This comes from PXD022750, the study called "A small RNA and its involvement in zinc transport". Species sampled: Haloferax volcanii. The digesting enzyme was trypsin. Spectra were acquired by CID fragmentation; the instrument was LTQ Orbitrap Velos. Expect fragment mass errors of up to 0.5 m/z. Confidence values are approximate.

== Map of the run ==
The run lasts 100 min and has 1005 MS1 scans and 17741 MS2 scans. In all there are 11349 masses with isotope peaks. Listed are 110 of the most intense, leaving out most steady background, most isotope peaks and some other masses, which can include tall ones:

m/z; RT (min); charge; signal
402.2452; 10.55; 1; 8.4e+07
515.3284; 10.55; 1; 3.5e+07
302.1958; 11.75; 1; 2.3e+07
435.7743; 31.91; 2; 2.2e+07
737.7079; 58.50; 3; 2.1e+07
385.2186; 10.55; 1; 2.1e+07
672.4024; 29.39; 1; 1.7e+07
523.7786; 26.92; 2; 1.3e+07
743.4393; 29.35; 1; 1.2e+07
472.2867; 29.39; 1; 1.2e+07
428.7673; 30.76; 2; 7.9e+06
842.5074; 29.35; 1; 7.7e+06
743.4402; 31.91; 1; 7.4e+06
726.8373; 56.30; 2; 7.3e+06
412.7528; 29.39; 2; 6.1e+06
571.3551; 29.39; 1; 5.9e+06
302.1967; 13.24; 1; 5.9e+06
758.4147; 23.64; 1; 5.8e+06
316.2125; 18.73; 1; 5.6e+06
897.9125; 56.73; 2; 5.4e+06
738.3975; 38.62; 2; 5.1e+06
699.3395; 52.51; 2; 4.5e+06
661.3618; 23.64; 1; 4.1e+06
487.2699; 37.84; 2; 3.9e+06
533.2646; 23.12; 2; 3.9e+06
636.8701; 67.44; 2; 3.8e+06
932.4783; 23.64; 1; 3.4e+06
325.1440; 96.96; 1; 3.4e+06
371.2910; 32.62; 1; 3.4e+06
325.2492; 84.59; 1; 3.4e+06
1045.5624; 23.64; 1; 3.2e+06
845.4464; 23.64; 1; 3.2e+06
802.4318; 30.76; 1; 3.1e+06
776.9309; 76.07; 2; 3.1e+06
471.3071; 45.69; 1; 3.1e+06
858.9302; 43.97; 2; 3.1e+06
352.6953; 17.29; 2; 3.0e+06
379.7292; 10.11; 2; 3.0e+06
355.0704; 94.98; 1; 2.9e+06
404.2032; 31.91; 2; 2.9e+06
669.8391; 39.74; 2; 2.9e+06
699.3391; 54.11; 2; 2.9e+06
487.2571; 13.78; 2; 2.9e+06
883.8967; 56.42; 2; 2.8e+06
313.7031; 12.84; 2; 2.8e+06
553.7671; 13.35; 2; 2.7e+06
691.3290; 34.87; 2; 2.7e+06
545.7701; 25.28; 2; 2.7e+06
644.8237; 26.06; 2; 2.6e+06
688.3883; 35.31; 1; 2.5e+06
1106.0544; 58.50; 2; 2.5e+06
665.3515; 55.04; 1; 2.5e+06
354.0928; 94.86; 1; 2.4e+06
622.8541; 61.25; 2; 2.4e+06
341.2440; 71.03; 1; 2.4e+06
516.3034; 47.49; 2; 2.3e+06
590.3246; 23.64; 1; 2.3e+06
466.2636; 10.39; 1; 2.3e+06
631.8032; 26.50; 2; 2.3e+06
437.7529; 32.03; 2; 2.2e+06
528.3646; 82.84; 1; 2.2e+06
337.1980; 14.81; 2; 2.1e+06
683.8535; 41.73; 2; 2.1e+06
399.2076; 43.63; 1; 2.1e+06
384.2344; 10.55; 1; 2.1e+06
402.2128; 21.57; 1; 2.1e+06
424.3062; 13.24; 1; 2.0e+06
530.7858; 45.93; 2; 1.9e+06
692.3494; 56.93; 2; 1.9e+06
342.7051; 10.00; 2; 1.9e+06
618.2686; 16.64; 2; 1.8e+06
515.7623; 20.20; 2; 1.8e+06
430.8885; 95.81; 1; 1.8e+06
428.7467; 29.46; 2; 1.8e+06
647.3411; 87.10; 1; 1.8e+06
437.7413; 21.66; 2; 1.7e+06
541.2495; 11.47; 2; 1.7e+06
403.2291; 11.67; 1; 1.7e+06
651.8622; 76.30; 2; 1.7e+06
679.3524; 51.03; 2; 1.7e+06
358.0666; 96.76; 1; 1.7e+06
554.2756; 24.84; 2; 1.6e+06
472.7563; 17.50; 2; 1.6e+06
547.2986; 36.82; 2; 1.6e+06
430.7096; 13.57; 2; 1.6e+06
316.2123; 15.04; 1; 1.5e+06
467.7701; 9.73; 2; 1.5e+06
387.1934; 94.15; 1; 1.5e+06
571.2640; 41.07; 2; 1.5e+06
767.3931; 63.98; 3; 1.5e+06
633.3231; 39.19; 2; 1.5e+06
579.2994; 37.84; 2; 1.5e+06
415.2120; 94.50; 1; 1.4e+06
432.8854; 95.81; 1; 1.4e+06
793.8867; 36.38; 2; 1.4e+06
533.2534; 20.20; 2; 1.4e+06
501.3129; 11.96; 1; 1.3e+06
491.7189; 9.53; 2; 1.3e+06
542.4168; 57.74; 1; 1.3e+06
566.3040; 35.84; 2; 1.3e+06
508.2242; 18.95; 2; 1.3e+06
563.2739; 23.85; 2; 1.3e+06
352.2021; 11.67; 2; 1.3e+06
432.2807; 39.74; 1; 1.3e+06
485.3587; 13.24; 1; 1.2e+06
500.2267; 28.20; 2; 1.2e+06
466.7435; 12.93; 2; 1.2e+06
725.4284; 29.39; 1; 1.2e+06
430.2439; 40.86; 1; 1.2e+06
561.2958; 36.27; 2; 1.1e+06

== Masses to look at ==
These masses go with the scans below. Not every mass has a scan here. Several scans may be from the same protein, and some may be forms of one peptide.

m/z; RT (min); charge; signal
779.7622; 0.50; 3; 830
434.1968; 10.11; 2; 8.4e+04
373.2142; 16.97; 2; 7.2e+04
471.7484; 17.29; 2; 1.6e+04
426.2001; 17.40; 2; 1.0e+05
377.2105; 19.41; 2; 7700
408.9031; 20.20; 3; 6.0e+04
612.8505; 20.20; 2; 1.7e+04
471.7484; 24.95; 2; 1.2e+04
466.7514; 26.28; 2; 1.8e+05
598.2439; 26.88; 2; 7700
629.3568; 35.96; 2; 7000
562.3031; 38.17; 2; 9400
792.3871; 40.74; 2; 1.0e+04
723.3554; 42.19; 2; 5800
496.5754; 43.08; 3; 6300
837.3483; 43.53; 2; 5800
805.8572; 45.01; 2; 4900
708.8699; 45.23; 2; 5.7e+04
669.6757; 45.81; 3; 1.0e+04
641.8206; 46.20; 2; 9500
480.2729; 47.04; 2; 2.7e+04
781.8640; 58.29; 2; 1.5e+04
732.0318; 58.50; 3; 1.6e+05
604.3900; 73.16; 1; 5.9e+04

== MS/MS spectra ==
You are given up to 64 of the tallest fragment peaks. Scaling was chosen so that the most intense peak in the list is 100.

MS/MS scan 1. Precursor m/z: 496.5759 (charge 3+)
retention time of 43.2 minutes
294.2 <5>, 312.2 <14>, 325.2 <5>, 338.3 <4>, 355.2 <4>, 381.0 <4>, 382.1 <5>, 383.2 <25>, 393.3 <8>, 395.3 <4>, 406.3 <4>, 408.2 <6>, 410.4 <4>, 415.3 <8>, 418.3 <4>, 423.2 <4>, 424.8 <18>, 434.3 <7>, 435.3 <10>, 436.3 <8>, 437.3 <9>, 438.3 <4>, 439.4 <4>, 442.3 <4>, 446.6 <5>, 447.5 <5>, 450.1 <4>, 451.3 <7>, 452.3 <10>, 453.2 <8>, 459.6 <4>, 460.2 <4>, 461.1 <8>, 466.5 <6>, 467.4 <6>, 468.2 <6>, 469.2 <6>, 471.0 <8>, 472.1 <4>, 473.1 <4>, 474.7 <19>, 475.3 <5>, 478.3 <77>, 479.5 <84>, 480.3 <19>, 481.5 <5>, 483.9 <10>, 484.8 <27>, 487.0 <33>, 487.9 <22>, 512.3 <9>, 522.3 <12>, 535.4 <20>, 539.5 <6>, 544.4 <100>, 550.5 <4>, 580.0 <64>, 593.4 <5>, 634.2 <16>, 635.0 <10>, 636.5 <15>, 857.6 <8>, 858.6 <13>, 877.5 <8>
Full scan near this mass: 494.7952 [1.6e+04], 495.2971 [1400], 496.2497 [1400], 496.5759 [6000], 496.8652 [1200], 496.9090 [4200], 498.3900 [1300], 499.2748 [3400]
Assigned peaks: 393.3 y3; 522.3 y4; 593.4 y5; 415.3 y7++; 479.5 y8++; 544.4 y9++; 580.0 y10++; 636.5 y11++; 424.8 y11+++; 483.9 b9++; 535.4 y9-H2O++; 312.2 b3-H2O; 383.2 b4-H2O; 512.3 b5-H2O
Rank 1: ESLAEEHVAEFAR (high, 99%)
Protein: PstS family phosphate ABC transporter substrate-binding protein (JK351_13125, A0A8T5D0W3)

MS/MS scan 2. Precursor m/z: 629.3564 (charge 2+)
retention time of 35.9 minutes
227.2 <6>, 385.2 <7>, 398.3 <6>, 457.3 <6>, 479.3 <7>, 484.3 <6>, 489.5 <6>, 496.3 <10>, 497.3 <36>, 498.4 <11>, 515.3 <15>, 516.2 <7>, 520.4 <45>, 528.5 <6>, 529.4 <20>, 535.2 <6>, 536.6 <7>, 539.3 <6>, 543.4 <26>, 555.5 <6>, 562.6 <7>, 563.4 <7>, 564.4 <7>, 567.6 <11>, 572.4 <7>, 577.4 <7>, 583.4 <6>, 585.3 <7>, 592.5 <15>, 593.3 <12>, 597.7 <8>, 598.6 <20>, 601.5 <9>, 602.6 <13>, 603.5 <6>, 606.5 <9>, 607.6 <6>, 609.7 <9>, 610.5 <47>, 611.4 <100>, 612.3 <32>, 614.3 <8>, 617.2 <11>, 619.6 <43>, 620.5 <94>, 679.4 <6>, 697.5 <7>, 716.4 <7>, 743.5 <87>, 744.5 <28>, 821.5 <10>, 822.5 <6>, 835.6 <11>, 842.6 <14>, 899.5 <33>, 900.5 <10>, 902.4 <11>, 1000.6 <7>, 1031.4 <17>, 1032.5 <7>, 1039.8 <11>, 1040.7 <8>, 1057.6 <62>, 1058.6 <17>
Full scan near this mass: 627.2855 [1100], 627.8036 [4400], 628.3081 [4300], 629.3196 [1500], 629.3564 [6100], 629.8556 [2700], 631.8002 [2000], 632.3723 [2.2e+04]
Assigned peaks: 543.4 y5; 743.5 y7; 842.6 y8; 899.5 y9; 1000.6 y10; 1057.6 y11; 529.4 y11++; 515.3 b6; 520.4 y11-H2O++; 398.3 b5-H2O; 497.3 b6-H2O; 610.5 b7-H2O; 697.5 b8-H2O; 620.5 prec-H2O++; 498.4 b6-H2O isotope; 744.5 y7 isotope; 900.5 y9 isotope; 1058.6 y11 isotope
Rank 1: TVGTGVLSPEVAK (high, 99%)
Protein: NADH-quinone oxidoreductase subunit C/D (nuoCD, D4GVF7)

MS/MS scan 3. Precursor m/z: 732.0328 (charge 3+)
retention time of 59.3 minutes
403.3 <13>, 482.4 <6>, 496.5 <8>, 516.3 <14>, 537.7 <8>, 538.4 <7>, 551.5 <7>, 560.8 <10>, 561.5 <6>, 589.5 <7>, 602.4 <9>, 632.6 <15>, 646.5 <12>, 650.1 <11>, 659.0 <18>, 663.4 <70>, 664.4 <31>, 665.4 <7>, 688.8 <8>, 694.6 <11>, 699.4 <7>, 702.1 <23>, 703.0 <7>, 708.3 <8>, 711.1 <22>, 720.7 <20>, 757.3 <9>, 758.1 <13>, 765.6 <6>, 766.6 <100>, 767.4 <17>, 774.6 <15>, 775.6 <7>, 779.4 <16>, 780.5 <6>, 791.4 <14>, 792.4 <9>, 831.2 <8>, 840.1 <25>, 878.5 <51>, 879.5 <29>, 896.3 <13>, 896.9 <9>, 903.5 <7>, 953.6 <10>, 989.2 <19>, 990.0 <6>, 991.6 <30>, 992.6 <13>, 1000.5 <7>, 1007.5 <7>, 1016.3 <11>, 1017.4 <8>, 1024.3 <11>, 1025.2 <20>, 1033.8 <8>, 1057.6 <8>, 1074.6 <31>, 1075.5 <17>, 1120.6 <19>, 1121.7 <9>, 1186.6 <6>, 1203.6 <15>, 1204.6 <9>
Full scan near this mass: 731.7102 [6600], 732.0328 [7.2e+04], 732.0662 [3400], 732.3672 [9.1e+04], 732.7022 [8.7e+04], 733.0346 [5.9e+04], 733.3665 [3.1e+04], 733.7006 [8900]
Assigned peaks: no ion series assigned
Rank 1: none found

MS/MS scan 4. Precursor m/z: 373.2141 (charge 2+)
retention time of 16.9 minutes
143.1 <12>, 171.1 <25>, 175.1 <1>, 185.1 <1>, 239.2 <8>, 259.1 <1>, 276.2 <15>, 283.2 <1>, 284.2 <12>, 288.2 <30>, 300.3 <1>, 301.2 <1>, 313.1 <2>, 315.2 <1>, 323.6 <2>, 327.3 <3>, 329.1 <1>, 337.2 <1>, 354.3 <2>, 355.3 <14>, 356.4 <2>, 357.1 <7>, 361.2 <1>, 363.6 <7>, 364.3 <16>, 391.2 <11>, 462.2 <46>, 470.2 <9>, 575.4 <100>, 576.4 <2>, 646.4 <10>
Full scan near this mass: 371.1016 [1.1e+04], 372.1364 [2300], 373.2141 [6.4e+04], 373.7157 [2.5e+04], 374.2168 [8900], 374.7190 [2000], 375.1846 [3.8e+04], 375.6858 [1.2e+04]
Assigned peaks: 175.1 y1; 276.2 y2; 391.2 y3; 462.2 y4; 575.4 y5; 288.2 y5++; 646.4 y6; 171.1 b2; 284.2 b3; 355.3 b4; 470.2 b5; 143.1 a2; 327.3 a4; 364.3 prec-H2O++; 356.4 b4 isotope; 576.4 y5 isotope
Rank 1: VAIADTR (high, 99%)
Protein: Protease HtpX homolog (htpX, A0A6C0UMT3)

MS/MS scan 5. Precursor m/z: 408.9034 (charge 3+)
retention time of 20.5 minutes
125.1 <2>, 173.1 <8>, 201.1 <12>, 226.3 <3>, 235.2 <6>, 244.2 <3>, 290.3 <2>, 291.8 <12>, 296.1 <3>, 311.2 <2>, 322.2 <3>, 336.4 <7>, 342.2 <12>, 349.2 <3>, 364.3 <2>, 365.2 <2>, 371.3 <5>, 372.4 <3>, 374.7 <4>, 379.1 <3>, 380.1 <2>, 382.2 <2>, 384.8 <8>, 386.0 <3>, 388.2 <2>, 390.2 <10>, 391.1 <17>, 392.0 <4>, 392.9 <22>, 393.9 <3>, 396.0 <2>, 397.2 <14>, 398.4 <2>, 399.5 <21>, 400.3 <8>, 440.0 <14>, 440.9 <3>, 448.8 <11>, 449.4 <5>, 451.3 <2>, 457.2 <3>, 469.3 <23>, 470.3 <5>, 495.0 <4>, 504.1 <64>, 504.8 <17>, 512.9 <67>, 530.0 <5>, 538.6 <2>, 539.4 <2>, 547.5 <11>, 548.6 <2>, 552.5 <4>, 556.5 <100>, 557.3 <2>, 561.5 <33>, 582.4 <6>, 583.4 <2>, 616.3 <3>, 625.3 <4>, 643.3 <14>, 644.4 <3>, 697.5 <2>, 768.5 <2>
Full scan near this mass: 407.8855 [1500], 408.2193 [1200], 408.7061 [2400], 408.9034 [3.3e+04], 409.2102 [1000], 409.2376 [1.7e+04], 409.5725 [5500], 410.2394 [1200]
Assigned peaks: 244.2 y2; 469.3 y4; 582.4 y5; 291.8 y5++; 697.5 y6; 349.2 y6++; 768.5 y7; 384.8 y7++; 448.8 y8++; 512.9 y9++; 342.2 y9+++; 556.5 y10++; 201.1 b2; 457.2 b4; 643.3 b6; 547.5 y10-H2O++; 311.2 b3-H2O; 173.1 a2; 470.3 y4 isotope; 583.4 y5 isotope; 644.4 b6 isotope
Rank 1: LSQQADLPKPK (high, 99%)
Protein: Protease HtpX homolog (htpX, A0A6C0UMT3)

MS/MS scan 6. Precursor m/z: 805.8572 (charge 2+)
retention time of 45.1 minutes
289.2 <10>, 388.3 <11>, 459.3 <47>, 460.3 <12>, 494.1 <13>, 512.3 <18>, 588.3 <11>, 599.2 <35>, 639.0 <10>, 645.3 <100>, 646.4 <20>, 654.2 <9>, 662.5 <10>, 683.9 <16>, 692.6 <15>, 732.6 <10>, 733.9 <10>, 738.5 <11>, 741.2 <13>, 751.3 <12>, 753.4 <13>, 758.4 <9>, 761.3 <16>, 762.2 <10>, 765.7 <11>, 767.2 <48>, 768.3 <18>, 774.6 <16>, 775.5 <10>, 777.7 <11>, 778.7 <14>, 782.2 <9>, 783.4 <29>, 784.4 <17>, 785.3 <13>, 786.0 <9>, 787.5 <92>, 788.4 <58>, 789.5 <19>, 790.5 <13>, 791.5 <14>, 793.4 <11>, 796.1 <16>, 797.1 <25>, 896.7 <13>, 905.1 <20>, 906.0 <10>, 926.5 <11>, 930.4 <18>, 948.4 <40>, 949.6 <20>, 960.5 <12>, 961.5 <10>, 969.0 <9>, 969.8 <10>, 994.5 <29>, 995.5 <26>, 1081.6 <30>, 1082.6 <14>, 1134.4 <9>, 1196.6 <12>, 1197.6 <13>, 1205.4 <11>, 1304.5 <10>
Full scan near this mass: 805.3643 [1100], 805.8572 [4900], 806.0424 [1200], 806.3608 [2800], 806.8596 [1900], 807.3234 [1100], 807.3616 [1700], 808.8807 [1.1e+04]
Assigned peaks: 289.2 y2; 388.3 y3; 459.3 y4; 588.3 y5; 645.3 y6; 994.5 y8; 1081.6 y9; 1196.6 y10; 512.3 b5-H2O; 948.4 b8-H2O; 1134.4 b10-H2O; 1205.4 b11-H2O; 1304.5 b12-H2O; 599.2 b6-H2O or y10++; 797.1 prec-H2O++; 460.3 y4 isotope; 646.4 y6 isotope; 949.6 b8-H2O isotope; 1082.6 y9 isotope
Rank 1: EPTSDSWYGEAVNR (high, 99%)
Protein: Probable thymidylate kinase (tmk, A0A558GA08)

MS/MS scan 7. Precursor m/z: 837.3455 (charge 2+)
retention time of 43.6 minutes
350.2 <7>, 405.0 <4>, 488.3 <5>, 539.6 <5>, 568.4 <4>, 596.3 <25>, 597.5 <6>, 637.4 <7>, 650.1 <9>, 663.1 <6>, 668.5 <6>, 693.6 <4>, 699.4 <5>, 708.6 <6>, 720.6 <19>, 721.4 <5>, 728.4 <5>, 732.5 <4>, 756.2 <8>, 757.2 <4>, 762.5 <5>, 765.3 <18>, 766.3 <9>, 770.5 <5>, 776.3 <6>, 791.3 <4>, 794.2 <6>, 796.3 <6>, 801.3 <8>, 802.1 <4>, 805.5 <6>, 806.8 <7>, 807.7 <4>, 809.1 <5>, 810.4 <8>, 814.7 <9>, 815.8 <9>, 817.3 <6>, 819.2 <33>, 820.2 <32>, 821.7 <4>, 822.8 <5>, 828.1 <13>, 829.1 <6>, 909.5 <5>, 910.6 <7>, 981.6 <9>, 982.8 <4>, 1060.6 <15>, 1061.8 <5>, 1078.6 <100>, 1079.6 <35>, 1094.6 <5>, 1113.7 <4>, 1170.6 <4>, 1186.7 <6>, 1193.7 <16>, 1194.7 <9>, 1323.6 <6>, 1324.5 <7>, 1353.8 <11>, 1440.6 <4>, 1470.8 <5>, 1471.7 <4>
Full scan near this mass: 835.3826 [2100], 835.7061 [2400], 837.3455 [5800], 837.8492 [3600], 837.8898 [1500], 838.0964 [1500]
Assigned peaks: 488.3 y4; 765.3 y7; 981.6 y9; 1078.6 y10; 1193.7 y11; 1324.5 y12; 720.6 y13++; 350.2 b3; 596.3 b5; 909.5 b8; 1186.7 b11; 1323.6 b12; 1470.8 b13; 1060.6 y10-H2O; 568.4 a5; 828.1 prec-H2O++; 766.3 y7 isotope; 1079.6 y10 isotope; 1194.7 y11 isotope; 1471.7 b13 isotope
Rank 1: YADMDPSEGGYHFGK (high, 99%)
Protein: DUF7973 domain-containing protein (JK351_09225, A0A8T5CB36)

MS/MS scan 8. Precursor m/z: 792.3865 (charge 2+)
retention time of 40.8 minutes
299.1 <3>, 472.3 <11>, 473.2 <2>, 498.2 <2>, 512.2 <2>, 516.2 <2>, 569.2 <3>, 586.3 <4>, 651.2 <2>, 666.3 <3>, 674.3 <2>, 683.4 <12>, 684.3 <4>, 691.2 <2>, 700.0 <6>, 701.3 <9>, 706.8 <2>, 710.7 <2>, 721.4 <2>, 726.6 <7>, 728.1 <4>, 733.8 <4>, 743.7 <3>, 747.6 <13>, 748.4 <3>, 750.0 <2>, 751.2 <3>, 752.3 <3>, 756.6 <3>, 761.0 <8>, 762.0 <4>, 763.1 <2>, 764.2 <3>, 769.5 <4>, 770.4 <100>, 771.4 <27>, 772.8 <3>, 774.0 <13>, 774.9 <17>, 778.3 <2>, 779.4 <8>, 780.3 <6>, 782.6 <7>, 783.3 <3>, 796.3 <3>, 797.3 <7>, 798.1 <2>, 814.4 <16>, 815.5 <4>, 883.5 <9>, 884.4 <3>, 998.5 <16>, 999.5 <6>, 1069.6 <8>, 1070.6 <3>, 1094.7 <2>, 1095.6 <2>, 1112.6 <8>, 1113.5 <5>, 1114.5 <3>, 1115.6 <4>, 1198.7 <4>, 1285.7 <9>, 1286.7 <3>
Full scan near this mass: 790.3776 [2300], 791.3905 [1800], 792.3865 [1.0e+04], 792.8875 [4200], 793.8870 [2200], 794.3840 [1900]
Assigned peaks: 472.3 y4; 770.4 y7; 883.5 y8; 1069.6 y10; 1198.7 y11; 1285.7 y12; 700.0 y13++; 299.1 b3; 701.3 b7; 814.4 b8; 1112.6 b11; 752.3 y7-H2O; 498.2 b5-NH3; 683.4 b7-H2O; 797.3 b8-NH3; 1094.7 b11-H2O; 998.5 y9 or b10; 473.2 y4 isotope; 771.4 y7 isotope; 798.1 b8-NH3 isotope; 815.5 b8 isotope; 884.4 y8 isotope; 1070.6 y10 isotope; 1113.5 b11 isotope; 1286.7 y12 isotope
Rank 1: NALSEADLPSNPEAR (high, 99%)
Protein: Uncharacterized protein (G3A49_08345, A0A6C0URM4)

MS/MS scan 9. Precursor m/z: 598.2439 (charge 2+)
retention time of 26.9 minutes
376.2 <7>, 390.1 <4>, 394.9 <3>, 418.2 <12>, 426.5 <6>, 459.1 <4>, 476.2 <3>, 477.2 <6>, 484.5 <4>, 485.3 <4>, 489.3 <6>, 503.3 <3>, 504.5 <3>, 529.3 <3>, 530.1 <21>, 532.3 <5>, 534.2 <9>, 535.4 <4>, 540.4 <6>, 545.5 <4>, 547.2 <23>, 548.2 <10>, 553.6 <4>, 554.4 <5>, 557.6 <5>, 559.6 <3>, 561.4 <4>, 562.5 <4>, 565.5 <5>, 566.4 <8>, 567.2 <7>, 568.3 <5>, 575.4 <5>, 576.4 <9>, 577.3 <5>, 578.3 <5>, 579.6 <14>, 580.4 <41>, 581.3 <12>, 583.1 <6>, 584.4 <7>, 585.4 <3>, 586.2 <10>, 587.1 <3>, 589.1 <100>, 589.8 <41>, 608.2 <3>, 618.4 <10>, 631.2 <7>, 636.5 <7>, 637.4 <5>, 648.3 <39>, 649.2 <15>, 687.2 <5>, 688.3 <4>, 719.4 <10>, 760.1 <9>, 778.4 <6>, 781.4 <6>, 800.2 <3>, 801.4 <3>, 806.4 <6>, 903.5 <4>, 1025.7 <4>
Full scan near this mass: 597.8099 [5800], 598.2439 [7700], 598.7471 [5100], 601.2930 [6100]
Assigned peaks: 418.2 y3; 547.2 y4; 648.3 y5; 719.4 y6; 806.4 y7; 390.1 b3; 477.2 b4; 548.2 b5; 649.2 b6; 778.4 b7; 529.3 y4-H2O; 459.1 b4-H2O; 530.1 b5-H2O or y4-NH3; 589.1 prec-H2O++
Rank 1: [Gln->pyro-Glu]-QDYSATEQDR (high, 99%)
Protein: PstS family phosphate ABC transporter substrate-binding protein (JK351_13125, A0A8T5D0W3)

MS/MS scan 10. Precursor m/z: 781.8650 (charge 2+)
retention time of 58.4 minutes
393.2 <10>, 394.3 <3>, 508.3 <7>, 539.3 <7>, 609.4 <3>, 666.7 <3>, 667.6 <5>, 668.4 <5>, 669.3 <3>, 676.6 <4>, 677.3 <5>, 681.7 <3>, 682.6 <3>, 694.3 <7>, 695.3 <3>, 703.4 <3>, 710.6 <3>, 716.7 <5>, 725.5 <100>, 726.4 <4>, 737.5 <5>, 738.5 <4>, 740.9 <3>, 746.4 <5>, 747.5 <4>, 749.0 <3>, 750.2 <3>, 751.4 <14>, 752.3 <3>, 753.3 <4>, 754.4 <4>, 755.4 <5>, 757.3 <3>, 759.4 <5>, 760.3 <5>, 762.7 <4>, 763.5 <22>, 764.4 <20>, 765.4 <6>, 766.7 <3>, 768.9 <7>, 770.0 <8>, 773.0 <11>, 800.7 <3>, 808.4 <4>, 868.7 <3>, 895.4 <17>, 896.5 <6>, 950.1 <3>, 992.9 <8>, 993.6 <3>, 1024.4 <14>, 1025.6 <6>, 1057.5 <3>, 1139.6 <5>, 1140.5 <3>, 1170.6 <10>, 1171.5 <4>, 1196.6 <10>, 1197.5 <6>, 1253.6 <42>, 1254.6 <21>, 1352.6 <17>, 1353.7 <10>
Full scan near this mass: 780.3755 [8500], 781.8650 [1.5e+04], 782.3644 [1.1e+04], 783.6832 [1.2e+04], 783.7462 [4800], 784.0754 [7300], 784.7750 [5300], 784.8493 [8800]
Assigned peaks: 393.2 y3; 508.3 y4; 694.3 y5; 808.4 y6; 895.4 y7; 1024.4 y8; 1139.6 y9; 1196.6 y10; 1253.6 y11; 1352.6 y12; 725.5 y13++; 539.3 b6; 755.4 b8; 1170.6 b11; 773.0 prec-H2O++; 394.3 y3 isotope; 695.3 y5 isotope; 896.5 y7 isotope; 1025.6 y8 isotope; 1140.5 y9 isotope; 1171.5 b11 isotope; 1197.5 y10 isotope; 1254.6 y11 isotope; 1353.7 y12 isotope
Rank 1: LPVGGDESNWDAFR (high, 99%)
Protein: Adenosylcobinamide-GDP ribazoletransferase (cobS, A0A8T5CEK1)

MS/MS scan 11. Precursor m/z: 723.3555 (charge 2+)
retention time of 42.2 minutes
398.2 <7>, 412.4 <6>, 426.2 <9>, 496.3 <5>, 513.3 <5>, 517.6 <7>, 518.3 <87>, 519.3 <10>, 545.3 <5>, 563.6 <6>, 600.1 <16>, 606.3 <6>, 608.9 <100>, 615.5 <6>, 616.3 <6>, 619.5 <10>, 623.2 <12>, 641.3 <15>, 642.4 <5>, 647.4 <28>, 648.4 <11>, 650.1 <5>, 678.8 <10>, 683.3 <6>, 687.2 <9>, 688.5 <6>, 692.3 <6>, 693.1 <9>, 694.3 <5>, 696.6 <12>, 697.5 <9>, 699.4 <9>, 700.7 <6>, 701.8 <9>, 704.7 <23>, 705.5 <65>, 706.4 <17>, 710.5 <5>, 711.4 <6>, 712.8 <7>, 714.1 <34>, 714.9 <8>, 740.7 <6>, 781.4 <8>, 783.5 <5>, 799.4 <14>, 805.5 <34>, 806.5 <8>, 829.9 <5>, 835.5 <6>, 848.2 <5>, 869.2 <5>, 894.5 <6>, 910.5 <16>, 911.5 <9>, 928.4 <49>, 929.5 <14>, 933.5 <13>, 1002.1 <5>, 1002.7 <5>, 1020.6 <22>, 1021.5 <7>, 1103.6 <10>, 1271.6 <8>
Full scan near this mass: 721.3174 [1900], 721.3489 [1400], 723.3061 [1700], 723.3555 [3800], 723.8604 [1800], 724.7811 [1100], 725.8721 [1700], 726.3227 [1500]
Assigned peaks: 518.3 y4; 647.4 y5; 805.5 y7; 933.5 y8; 1020.6 y9; 608.9 y11++; 426.2 b4; 513.3 b5; 641.3 b6; 799.4 b8; 928.4 b9; 1271.6 b12; 600.1 y11-H2O++; 496.3 b5-NH3; 710.5 b7-H2O; 711.4 b7-NH3; 781.4 b8-H2O; 910.5 b9-H2O; 398.2 a4; 714.1 prec-H2O++; 519.3 y4 isotope; 642.4 b6 isotope; 648.4 y5 isotope; 806.5 y7 isotope; 911.5 b9-H2O isotope; 929.5 b9 isotope; 1021.5 y9 isotope
Rank 1: DNPVSQSAEPVFR (high, 99%)
Protein: NADH-quinone oxidoreductase subunit C/D (nuoCD, D4GVF7)

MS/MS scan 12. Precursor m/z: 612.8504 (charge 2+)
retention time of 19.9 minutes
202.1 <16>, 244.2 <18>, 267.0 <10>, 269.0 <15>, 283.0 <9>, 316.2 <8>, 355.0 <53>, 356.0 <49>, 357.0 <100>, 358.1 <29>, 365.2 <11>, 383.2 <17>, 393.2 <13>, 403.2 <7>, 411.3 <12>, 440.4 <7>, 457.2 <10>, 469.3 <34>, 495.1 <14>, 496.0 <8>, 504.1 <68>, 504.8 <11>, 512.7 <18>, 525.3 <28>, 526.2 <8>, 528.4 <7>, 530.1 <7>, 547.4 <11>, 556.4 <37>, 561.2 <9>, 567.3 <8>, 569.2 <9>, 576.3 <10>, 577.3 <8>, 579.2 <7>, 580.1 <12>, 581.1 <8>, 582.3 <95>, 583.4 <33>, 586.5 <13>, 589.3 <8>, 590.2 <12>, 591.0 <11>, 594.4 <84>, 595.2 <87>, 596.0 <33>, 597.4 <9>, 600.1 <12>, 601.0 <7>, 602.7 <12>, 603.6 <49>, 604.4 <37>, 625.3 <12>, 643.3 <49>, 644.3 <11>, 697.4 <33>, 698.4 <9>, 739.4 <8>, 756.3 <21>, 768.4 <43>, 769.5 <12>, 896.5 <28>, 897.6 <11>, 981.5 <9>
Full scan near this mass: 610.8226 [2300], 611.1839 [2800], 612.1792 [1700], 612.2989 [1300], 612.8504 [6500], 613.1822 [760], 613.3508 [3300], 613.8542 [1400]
Same neutral mass as scan 5, at another charge. Recurring here: that scan's b4, b6, y2, y4, y5, y6, y7 and y10++.
Assigned peaks: 244.2 y2; 469.3 y4; 582.3 y5; 697.4 y6; 768.4 y7; 896.5 y8; 556.4 y10++; 457.2 b4; 528.4 b5; 643.3 b6; 756.3 b7; 981.5 b9; 625.3 b6-H2O; 739.4 b7-NH3; 603.6 prec-H2O++; 583.4 y5 isotope; 644.3 b6 isotope; 698.4 y6 isotope; 769.5 y7 isotope; 897.6 y8 isotope
Rank 1: LSQQADLPKPK (high, 99%)
Protein: Protease HtpX homolog (htpX, A0A6C0UMT3)

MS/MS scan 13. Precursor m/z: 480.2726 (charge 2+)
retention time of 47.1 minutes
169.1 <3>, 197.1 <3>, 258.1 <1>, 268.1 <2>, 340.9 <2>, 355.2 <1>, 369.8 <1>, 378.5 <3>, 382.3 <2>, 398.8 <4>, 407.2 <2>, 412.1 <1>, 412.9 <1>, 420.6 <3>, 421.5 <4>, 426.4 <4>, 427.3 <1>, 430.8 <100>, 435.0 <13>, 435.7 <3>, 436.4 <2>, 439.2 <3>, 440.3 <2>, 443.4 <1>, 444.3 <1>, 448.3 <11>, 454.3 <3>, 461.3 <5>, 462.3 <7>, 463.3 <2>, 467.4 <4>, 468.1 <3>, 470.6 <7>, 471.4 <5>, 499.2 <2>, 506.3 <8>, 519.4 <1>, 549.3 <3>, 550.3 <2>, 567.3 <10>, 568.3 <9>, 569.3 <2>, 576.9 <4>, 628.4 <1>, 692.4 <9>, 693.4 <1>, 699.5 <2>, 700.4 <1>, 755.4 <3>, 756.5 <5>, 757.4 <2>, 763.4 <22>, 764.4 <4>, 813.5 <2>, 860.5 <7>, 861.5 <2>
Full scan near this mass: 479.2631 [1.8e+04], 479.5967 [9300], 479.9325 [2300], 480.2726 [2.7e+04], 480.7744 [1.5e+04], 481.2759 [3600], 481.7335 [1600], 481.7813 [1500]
Assigned peaks: 506.3 y4; 692.4 y5; 763.4 y6; 382.3 y6++; 860.5 y7; 430.8 y7++; 197.1 b2; 454.3 b4; 169.1 a2; 693.4 y5 isotope; 764.4 y6 isotope; 861.5 y7 isotope
Rank 1: VPAWVM[Oxidation]LK (high, 99%)
Protein: Large ribosomal subunit protein eL39 (rpl39e, A0A558GAE9)

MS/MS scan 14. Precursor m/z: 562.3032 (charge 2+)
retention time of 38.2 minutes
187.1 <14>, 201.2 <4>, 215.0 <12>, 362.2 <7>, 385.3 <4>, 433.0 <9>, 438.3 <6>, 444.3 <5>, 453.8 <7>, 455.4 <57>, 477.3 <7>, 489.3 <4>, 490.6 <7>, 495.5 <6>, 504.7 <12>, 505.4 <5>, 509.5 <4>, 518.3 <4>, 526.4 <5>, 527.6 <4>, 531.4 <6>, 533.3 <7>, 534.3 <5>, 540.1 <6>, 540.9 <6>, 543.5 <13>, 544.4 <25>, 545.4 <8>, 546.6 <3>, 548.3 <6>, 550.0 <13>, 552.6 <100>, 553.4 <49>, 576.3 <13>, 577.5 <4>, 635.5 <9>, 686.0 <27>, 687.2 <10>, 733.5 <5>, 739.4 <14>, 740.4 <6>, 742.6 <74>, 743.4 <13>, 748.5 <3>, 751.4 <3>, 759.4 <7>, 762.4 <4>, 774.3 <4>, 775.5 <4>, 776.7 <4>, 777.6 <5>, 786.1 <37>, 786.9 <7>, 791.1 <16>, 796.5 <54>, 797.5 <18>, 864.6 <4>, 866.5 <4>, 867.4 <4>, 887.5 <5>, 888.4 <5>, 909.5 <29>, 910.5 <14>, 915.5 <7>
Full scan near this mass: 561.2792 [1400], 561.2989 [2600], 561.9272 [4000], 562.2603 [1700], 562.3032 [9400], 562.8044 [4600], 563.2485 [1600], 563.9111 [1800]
Assigned peaks: 362.2 y3; 477.3 y4; 576.3 y5; 739.4 y6; 796.5 y7; 909.5 y8; 455.4 y8++; 504.7 y9++; 215.0 b2; 385.3 b4; 548.3 b5; 762.4 b7; 187.1 a2; 577.5 y5 isotope; 740.4 y6 isotope; 797.5 y7 isotope; 910.5 y8 isotope
Rank 1: DVLGYVDSKK (high, 99%)
Protein: Small ribosomal subunit protein eS4 (rps4e, A0A8T5BYS0)

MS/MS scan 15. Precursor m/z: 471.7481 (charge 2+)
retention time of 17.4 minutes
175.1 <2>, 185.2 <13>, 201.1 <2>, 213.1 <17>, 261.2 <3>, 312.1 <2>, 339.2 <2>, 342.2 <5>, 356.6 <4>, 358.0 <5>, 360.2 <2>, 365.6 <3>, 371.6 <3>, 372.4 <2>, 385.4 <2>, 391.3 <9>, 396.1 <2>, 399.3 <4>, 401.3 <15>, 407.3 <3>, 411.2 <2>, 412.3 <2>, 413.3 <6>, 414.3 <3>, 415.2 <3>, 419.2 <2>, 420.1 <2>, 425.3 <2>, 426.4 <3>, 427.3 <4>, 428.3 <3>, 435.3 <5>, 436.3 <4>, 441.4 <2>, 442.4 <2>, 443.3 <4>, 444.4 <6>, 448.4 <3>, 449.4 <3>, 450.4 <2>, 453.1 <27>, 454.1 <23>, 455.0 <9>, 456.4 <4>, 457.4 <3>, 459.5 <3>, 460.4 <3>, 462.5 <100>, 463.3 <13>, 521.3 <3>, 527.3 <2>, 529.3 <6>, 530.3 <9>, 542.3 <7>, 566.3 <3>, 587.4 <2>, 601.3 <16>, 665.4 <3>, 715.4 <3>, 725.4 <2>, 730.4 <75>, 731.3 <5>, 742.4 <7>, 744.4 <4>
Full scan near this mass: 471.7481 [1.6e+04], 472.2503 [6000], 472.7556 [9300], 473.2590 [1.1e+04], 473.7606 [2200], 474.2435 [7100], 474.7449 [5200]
Assigned peaks: 175.1 y1; 401.3 y3; 530.3 y4; 601.3 y5; 730.4 y6; 213.1 b2; 342.2 b3; 413.3 b4; 542.3 b5; 185.2 a2; 462.5 prec-H2O++; 731.3 y6 isotope
Rank 1: LVEAEPER (high, 99%)
Protein: Probable thymidylate kinase (tmk, A0A558GA08)

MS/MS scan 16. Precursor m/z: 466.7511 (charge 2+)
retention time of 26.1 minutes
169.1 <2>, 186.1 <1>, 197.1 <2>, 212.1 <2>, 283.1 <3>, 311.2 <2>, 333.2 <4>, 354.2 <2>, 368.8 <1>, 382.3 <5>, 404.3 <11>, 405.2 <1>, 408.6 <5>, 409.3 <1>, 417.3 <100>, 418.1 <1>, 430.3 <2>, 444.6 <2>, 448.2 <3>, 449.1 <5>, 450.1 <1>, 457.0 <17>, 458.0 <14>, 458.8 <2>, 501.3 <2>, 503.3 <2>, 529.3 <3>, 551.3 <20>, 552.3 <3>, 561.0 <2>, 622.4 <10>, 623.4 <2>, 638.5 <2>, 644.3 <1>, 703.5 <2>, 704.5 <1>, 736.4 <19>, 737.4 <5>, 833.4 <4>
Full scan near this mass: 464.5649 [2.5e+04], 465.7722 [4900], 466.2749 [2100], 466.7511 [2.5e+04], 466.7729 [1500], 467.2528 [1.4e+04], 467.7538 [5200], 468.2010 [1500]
Assigned peaks: 333.2 y3; 404.3 y4; 551.3 y5; 622.4 y6; 736.4 y7; 833.4 y8; 417.3 y8++; 197.1 b2; 382.3 b4; 529.3 b5; 283.1 a3; 354.2 a4; 405.2 y4 isotope; 552.3 y5 isotope; 623.4 y6 isotope; 737.4 y7 isotope
Rank 1: VPNAFATGR (high, 99%)
Protein: Protease HtpX homolog (htpX, A0A6C0UMT3)

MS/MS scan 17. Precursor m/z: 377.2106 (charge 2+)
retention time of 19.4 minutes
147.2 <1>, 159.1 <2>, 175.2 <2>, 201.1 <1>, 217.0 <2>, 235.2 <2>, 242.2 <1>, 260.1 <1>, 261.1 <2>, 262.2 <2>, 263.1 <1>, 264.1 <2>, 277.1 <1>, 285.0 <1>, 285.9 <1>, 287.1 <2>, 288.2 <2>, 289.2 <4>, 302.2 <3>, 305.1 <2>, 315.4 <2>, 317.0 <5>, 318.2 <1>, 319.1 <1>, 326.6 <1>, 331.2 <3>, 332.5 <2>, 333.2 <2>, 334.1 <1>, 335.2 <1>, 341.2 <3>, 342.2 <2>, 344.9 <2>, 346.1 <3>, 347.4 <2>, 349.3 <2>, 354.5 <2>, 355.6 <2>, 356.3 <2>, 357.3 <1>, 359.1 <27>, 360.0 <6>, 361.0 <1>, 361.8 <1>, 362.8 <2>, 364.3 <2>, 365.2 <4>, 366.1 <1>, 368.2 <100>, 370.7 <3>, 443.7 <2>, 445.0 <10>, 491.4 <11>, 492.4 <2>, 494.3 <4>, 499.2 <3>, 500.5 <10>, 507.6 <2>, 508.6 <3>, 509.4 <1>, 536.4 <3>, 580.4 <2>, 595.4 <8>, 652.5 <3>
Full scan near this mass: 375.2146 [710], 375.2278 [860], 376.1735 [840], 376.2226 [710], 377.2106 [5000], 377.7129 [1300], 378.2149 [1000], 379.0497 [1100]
Assigned peaks: 494.3 y4; 595.4 y5; 652.5 y6; 159.1 b2; 368.2 prec-H2O++
Rank 1: TGTFTVK (high, 98%)
Protein: Small ribosomal subunit protein eS4 (rps4e, A0A8T5BYS0)

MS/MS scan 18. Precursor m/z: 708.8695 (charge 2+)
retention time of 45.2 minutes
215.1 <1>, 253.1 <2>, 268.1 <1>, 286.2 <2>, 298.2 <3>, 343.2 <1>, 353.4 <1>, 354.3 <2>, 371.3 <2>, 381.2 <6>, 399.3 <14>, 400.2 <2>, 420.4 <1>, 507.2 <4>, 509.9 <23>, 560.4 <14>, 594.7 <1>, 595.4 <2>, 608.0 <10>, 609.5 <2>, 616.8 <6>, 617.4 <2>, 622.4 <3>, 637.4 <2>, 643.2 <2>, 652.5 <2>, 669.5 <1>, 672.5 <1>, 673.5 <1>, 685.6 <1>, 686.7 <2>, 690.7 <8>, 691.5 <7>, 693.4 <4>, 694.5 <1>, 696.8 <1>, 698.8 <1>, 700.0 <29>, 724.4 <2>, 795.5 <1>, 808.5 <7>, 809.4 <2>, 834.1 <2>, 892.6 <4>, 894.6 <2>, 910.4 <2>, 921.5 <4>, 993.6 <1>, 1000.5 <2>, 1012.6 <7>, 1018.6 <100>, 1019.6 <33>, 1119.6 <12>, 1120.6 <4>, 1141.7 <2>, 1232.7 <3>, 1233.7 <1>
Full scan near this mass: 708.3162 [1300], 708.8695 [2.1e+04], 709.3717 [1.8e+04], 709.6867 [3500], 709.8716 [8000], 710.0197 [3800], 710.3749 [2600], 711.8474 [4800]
Assigned peaks: 507.2 y5; 622.4 y6; 693.4 y7; 808.5 y8; 921.5 y9; 1018.6 y10; 509.9 y10++; 1119.6 y11; 560.4 y11++; 1232.7 y12; 616.8 y12++; 298.2 b3; 399.3 b4; 724.4 b7; 795.5 b8; 608.0 y12-H2O++; 381.2 b4-H2O; 892.6 b9-H2O; 371.3 a4; 700.0 prec-H2O++; 400.2 b4 isotope; 694.5 y7 isotope; 809.4 y8 isotope; 1019.6 y10 isotope; 1120.6 y11 isotope; 1233.7 y12 isotope
Rank 1: LALTPIDADSASSR (high, 99%)
Protein: Small ribosomal subunit protein eS4 (rps4e, A0A8T5BYS0)

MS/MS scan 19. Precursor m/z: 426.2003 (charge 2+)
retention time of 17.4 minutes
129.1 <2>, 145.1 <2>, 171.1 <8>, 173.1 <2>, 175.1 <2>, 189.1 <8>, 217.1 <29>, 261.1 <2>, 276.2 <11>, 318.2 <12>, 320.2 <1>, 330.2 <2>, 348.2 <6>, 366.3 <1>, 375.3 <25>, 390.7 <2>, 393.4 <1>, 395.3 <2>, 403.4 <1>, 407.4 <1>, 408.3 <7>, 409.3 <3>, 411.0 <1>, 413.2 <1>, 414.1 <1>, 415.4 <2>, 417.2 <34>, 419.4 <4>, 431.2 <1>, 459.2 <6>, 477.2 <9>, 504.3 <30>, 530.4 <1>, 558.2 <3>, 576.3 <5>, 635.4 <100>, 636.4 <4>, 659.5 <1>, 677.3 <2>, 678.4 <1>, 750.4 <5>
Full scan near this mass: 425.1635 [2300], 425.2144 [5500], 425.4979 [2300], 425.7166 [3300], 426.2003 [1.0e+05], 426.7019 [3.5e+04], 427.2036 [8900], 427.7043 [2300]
Assigned peaks: 175.1 y1; 276.2 y2; 375.3 y3; 504.3 y4; 635.4 y5; 318.2 y5++; 750.4 y6; 217.1 b2; 348.2 b3; 477.2 b4; 576.3 b5; 677.3 b6; 330.2 b3-H2O; 459.2 b4-H2O; 558.2 b5-H2O; 189.1 a2; 417.2 prec-H2O++; 636.4 y5 isotope; 678.4 b6 isotope
Rank 1: TDMEVTR (high, 99%)
Protein: Large ribosomal subunit protein eL39 (rpl39e, A0A558GAE9)

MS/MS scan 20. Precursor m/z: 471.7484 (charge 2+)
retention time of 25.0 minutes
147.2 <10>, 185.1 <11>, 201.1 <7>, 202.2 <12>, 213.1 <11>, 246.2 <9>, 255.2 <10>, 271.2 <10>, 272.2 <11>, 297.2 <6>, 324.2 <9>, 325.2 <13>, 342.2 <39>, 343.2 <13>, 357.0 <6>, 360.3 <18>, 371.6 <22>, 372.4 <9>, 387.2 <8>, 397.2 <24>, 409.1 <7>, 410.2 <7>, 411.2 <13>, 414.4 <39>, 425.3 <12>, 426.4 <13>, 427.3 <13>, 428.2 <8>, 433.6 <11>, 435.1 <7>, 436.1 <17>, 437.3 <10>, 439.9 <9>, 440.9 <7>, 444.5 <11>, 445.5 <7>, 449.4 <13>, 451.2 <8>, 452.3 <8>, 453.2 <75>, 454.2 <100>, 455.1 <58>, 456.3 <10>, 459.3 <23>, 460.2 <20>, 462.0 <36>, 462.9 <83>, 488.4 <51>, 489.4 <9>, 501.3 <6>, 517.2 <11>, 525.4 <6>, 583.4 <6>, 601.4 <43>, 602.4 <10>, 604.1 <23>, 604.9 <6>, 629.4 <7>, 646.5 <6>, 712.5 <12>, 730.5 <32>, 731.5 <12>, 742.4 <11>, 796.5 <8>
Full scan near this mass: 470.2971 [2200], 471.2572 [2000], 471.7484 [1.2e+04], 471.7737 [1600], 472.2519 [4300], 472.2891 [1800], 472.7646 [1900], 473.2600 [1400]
The same precursor as scan 15, but 8 min later. Shared peaks include that scan's b2, b3, y5 and y6.
Assigned peaks: 601.4 y5; 730.5 y6; 213.1 b2; 342.2 b3; 583.4 y5-H2O; 324.2 b3-H2O; 185.1 a2; 462.9 prec-H2O++; 602.4 y5 isotope; 731.5 y6 isotope
Rank 1: LVEAEPER (medium, 70%); or other (very low, 30%)
Protein: Probable thymidylate kinase (tmk, A0A558GA08), if the peptide is right

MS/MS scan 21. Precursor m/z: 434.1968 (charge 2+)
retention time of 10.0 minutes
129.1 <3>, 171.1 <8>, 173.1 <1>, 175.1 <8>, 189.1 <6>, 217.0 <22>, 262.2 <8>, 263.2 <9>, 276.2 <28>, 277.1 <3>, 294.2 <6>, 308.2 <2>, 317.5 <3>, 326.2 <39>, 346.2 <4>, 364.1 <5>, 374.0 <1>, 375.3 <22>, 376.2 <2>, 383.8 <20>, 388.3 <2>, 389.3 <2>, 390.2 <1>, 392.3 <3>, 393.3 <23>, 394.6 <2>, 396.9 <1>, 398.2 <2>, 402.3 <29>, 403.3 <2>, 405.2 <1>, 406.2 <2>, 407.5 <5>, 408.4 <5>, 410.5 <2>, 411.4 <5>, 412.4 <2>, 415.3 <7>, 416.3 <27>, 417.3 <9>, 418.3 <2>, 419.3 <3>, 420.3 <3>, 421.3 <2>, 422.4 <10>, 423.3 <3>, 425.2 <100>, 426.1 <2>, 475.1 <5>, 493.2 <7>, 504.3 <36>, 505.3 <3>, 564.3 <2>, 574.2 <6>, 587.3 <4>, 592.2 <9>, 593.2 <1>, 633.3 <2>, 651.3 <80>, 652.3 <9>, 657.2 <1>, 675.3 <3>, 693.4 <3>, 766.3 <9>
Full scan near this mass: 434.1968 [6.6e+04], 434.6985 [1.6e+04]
Compared with scan 19, the neutral mass is about 15.99 Da heavier. Recurring here: that scan's b2, y1, y2, y3 and y4. Moved by the same mass: scan 19's b3 to 364.1, b4 to 493.2, b5 to 592.2, b6 to 693.4, y5 to 651.3.
Assigned peaks: 175.1 y1; 276.2 y2; 375.3 y3; 504.3 y4; 651.3 y5; 326.2 y5++; 766.3 y6; 383.8 y6++; 217.0 b2; 364.1 b3; 493.2 b4; 592.2 b5; 693.4 b6; 633.3 y5-H2O; 346.2 b3-H2O; 475.1 b4-H2O; 574.2 b5-H2O; 675.3 b6-H2O; 189.1 a2; 564.3 a5; 425.2 prec-H2O++; 376.2 y3 isotope; 505.3 y4 isotope; 593.2 b5 isotope; 652.3 y5 isotope
Rank 1: TDM[Oxidation]EVTR (high, 99%)
Protein: Large ribosomal subunit protein eL39 (rpl39e, A0A558GAE9)

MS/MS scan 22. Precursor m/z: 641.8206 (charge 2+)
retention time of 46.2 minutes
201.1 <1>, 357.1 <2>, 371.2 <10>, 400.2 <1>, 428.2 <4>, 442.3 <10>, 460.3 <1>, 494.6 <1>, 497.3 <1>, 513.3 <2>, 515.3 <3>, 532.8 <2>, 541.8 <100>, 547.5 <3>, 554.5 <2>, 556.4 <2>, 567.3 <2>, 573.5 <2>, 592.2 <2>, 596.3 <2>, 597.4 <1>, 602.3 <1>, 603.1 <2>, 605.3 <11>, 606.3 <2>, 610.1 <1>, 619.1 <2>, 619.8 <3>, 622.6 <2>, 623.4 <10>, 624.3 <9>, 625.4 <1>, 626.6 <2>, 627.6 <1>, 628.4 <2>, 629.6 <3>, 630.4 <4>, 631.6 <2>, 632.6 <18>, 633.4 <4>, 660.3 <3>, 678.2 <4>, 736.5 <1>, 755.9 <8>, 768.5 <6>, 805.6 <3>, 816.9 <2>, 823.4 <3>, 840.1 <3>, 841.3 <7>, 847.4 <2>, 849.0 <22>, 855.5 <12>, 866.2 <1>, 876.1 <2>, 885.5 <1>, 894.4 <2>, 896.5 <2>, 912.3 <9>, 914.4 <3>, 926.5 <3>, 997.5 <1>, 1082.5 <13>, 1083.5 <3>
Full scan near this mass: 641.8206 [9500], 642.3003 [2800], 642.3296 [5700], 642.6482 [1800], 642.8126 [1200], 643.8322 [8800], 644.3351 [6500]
Assigned peaks: 823.4 b7; 894.4 b8; 371.2 y3-H2O; 442.3 y4-H2O; 556.4 y5-NH3; 805.6 b7-H2O; 632.6 prec-H2O++
Rank 1: FEQAAYLADVR (fairly high, 90%)
Protein: Probable thymidylate kinase (tmk, A0A558GA08)

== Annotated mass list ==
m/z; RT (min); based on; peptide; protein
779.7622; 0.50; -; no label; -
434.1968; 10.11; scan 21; TDM[Oxidation]EVTR; rpl39e
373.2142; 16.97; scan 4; VAIADTR; htpX
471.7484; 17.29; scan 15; LVEAEPER; tmk
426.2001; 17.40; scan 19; TDMEVTR; rpl39e
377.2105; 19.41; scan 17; TGTFTVK; rps4e
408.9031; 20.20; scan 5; LSQQADLPKPK; htpX
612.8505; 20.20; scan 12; LSQQADLPKPK; htpX
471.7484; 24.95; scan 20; LVEAEPER (uncertain); tmk, if the peptide is right
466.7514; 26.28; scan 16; VPNAFATGR; htpX
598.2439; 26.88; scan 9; [Gln->pyro-Glu]-QDYSATEQDR; PstS family phosphate ABC transporter substrate-binding protein (A0A8T5D0W3)
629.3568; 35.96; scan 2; TVGTGVLSPEVAK; nuoCD
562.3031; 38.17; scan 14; DVLGYVDSKK; rps4e
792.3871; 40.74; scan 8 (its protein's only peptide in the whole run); NALSEADLPSNPEAR; Uncharacterized protein (A0A6C0URM4) (rests on one peptide)
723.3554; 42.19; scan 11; DNPVSQSAEPVFR; nuoCD
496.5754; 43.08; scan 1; ESLAEEHVAEFAR; PstS family phosphate ABC transporter substrate-binding protein (A0A8T5D0W3)
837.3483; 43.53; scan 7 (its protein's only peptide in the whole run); YADMDPSEGGYHFGK; DUF7973 domain-containing protein (A0A8T5CB36) (rests on one peptide)
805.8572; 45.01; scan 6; EPTSDSWYGEAVNR; tmk
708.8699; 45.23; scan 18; LALTPIDADSASSR; rps4e
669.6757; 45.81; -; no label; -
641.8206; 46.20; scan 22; FEQAAYLADVR; tmk
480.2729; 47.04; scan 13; VPAWVM[Oxidation]LK; rpl39e
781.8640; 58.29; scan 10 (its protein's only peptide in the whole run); LPVGGDESNWDAFR; cobS (rests on one peptide)
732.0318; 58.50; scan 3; no label; -
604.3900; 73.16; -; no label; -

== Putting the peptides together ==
- Scans 1 and 9: 2 peptides of PstS family phosphate ABC transporter substrate-binding protein (JK351_13125, A0A8T5D0W3). These scans cover residues 216-225 and 292-304 of its 345 residues.
- Scans 2 and 11: 2 peptides of NADH-quinone oxidoreductase subunit C/D (nuoCD, D4GVF7). These scans cover residues 104-116 and 385-397 of its 557 residues.
- Scans 4, 5, 12 and 16: 3 peptides of Protease HtpX homolog (htpX, A0A6C0UMT3). These scans cover residues 87-113 of its 293 residues.
- Scans 6, 15 and 22: 3 peptides of Probable thymidylate kinase (tmk, A0A558GA08). These scans cover residues 32-45, 146-156 and 162-169 of its 197 residues. Scan 20 may belong here too.
- Scans 13, 19 and 21: 2 peptides of Large ribosomal subunit protein eL39 (rpl39e, A0A558GAE9). These scans cover residues 22-36 of its 50 residues.
- Scans 14, 17 and 18: 3 peptides of Small ribosomal subunit protein eS4 (rps4e, A0A8T5BYS0). These scans cover residues 20-26, 45-54 and 104-117 of its 247 residues.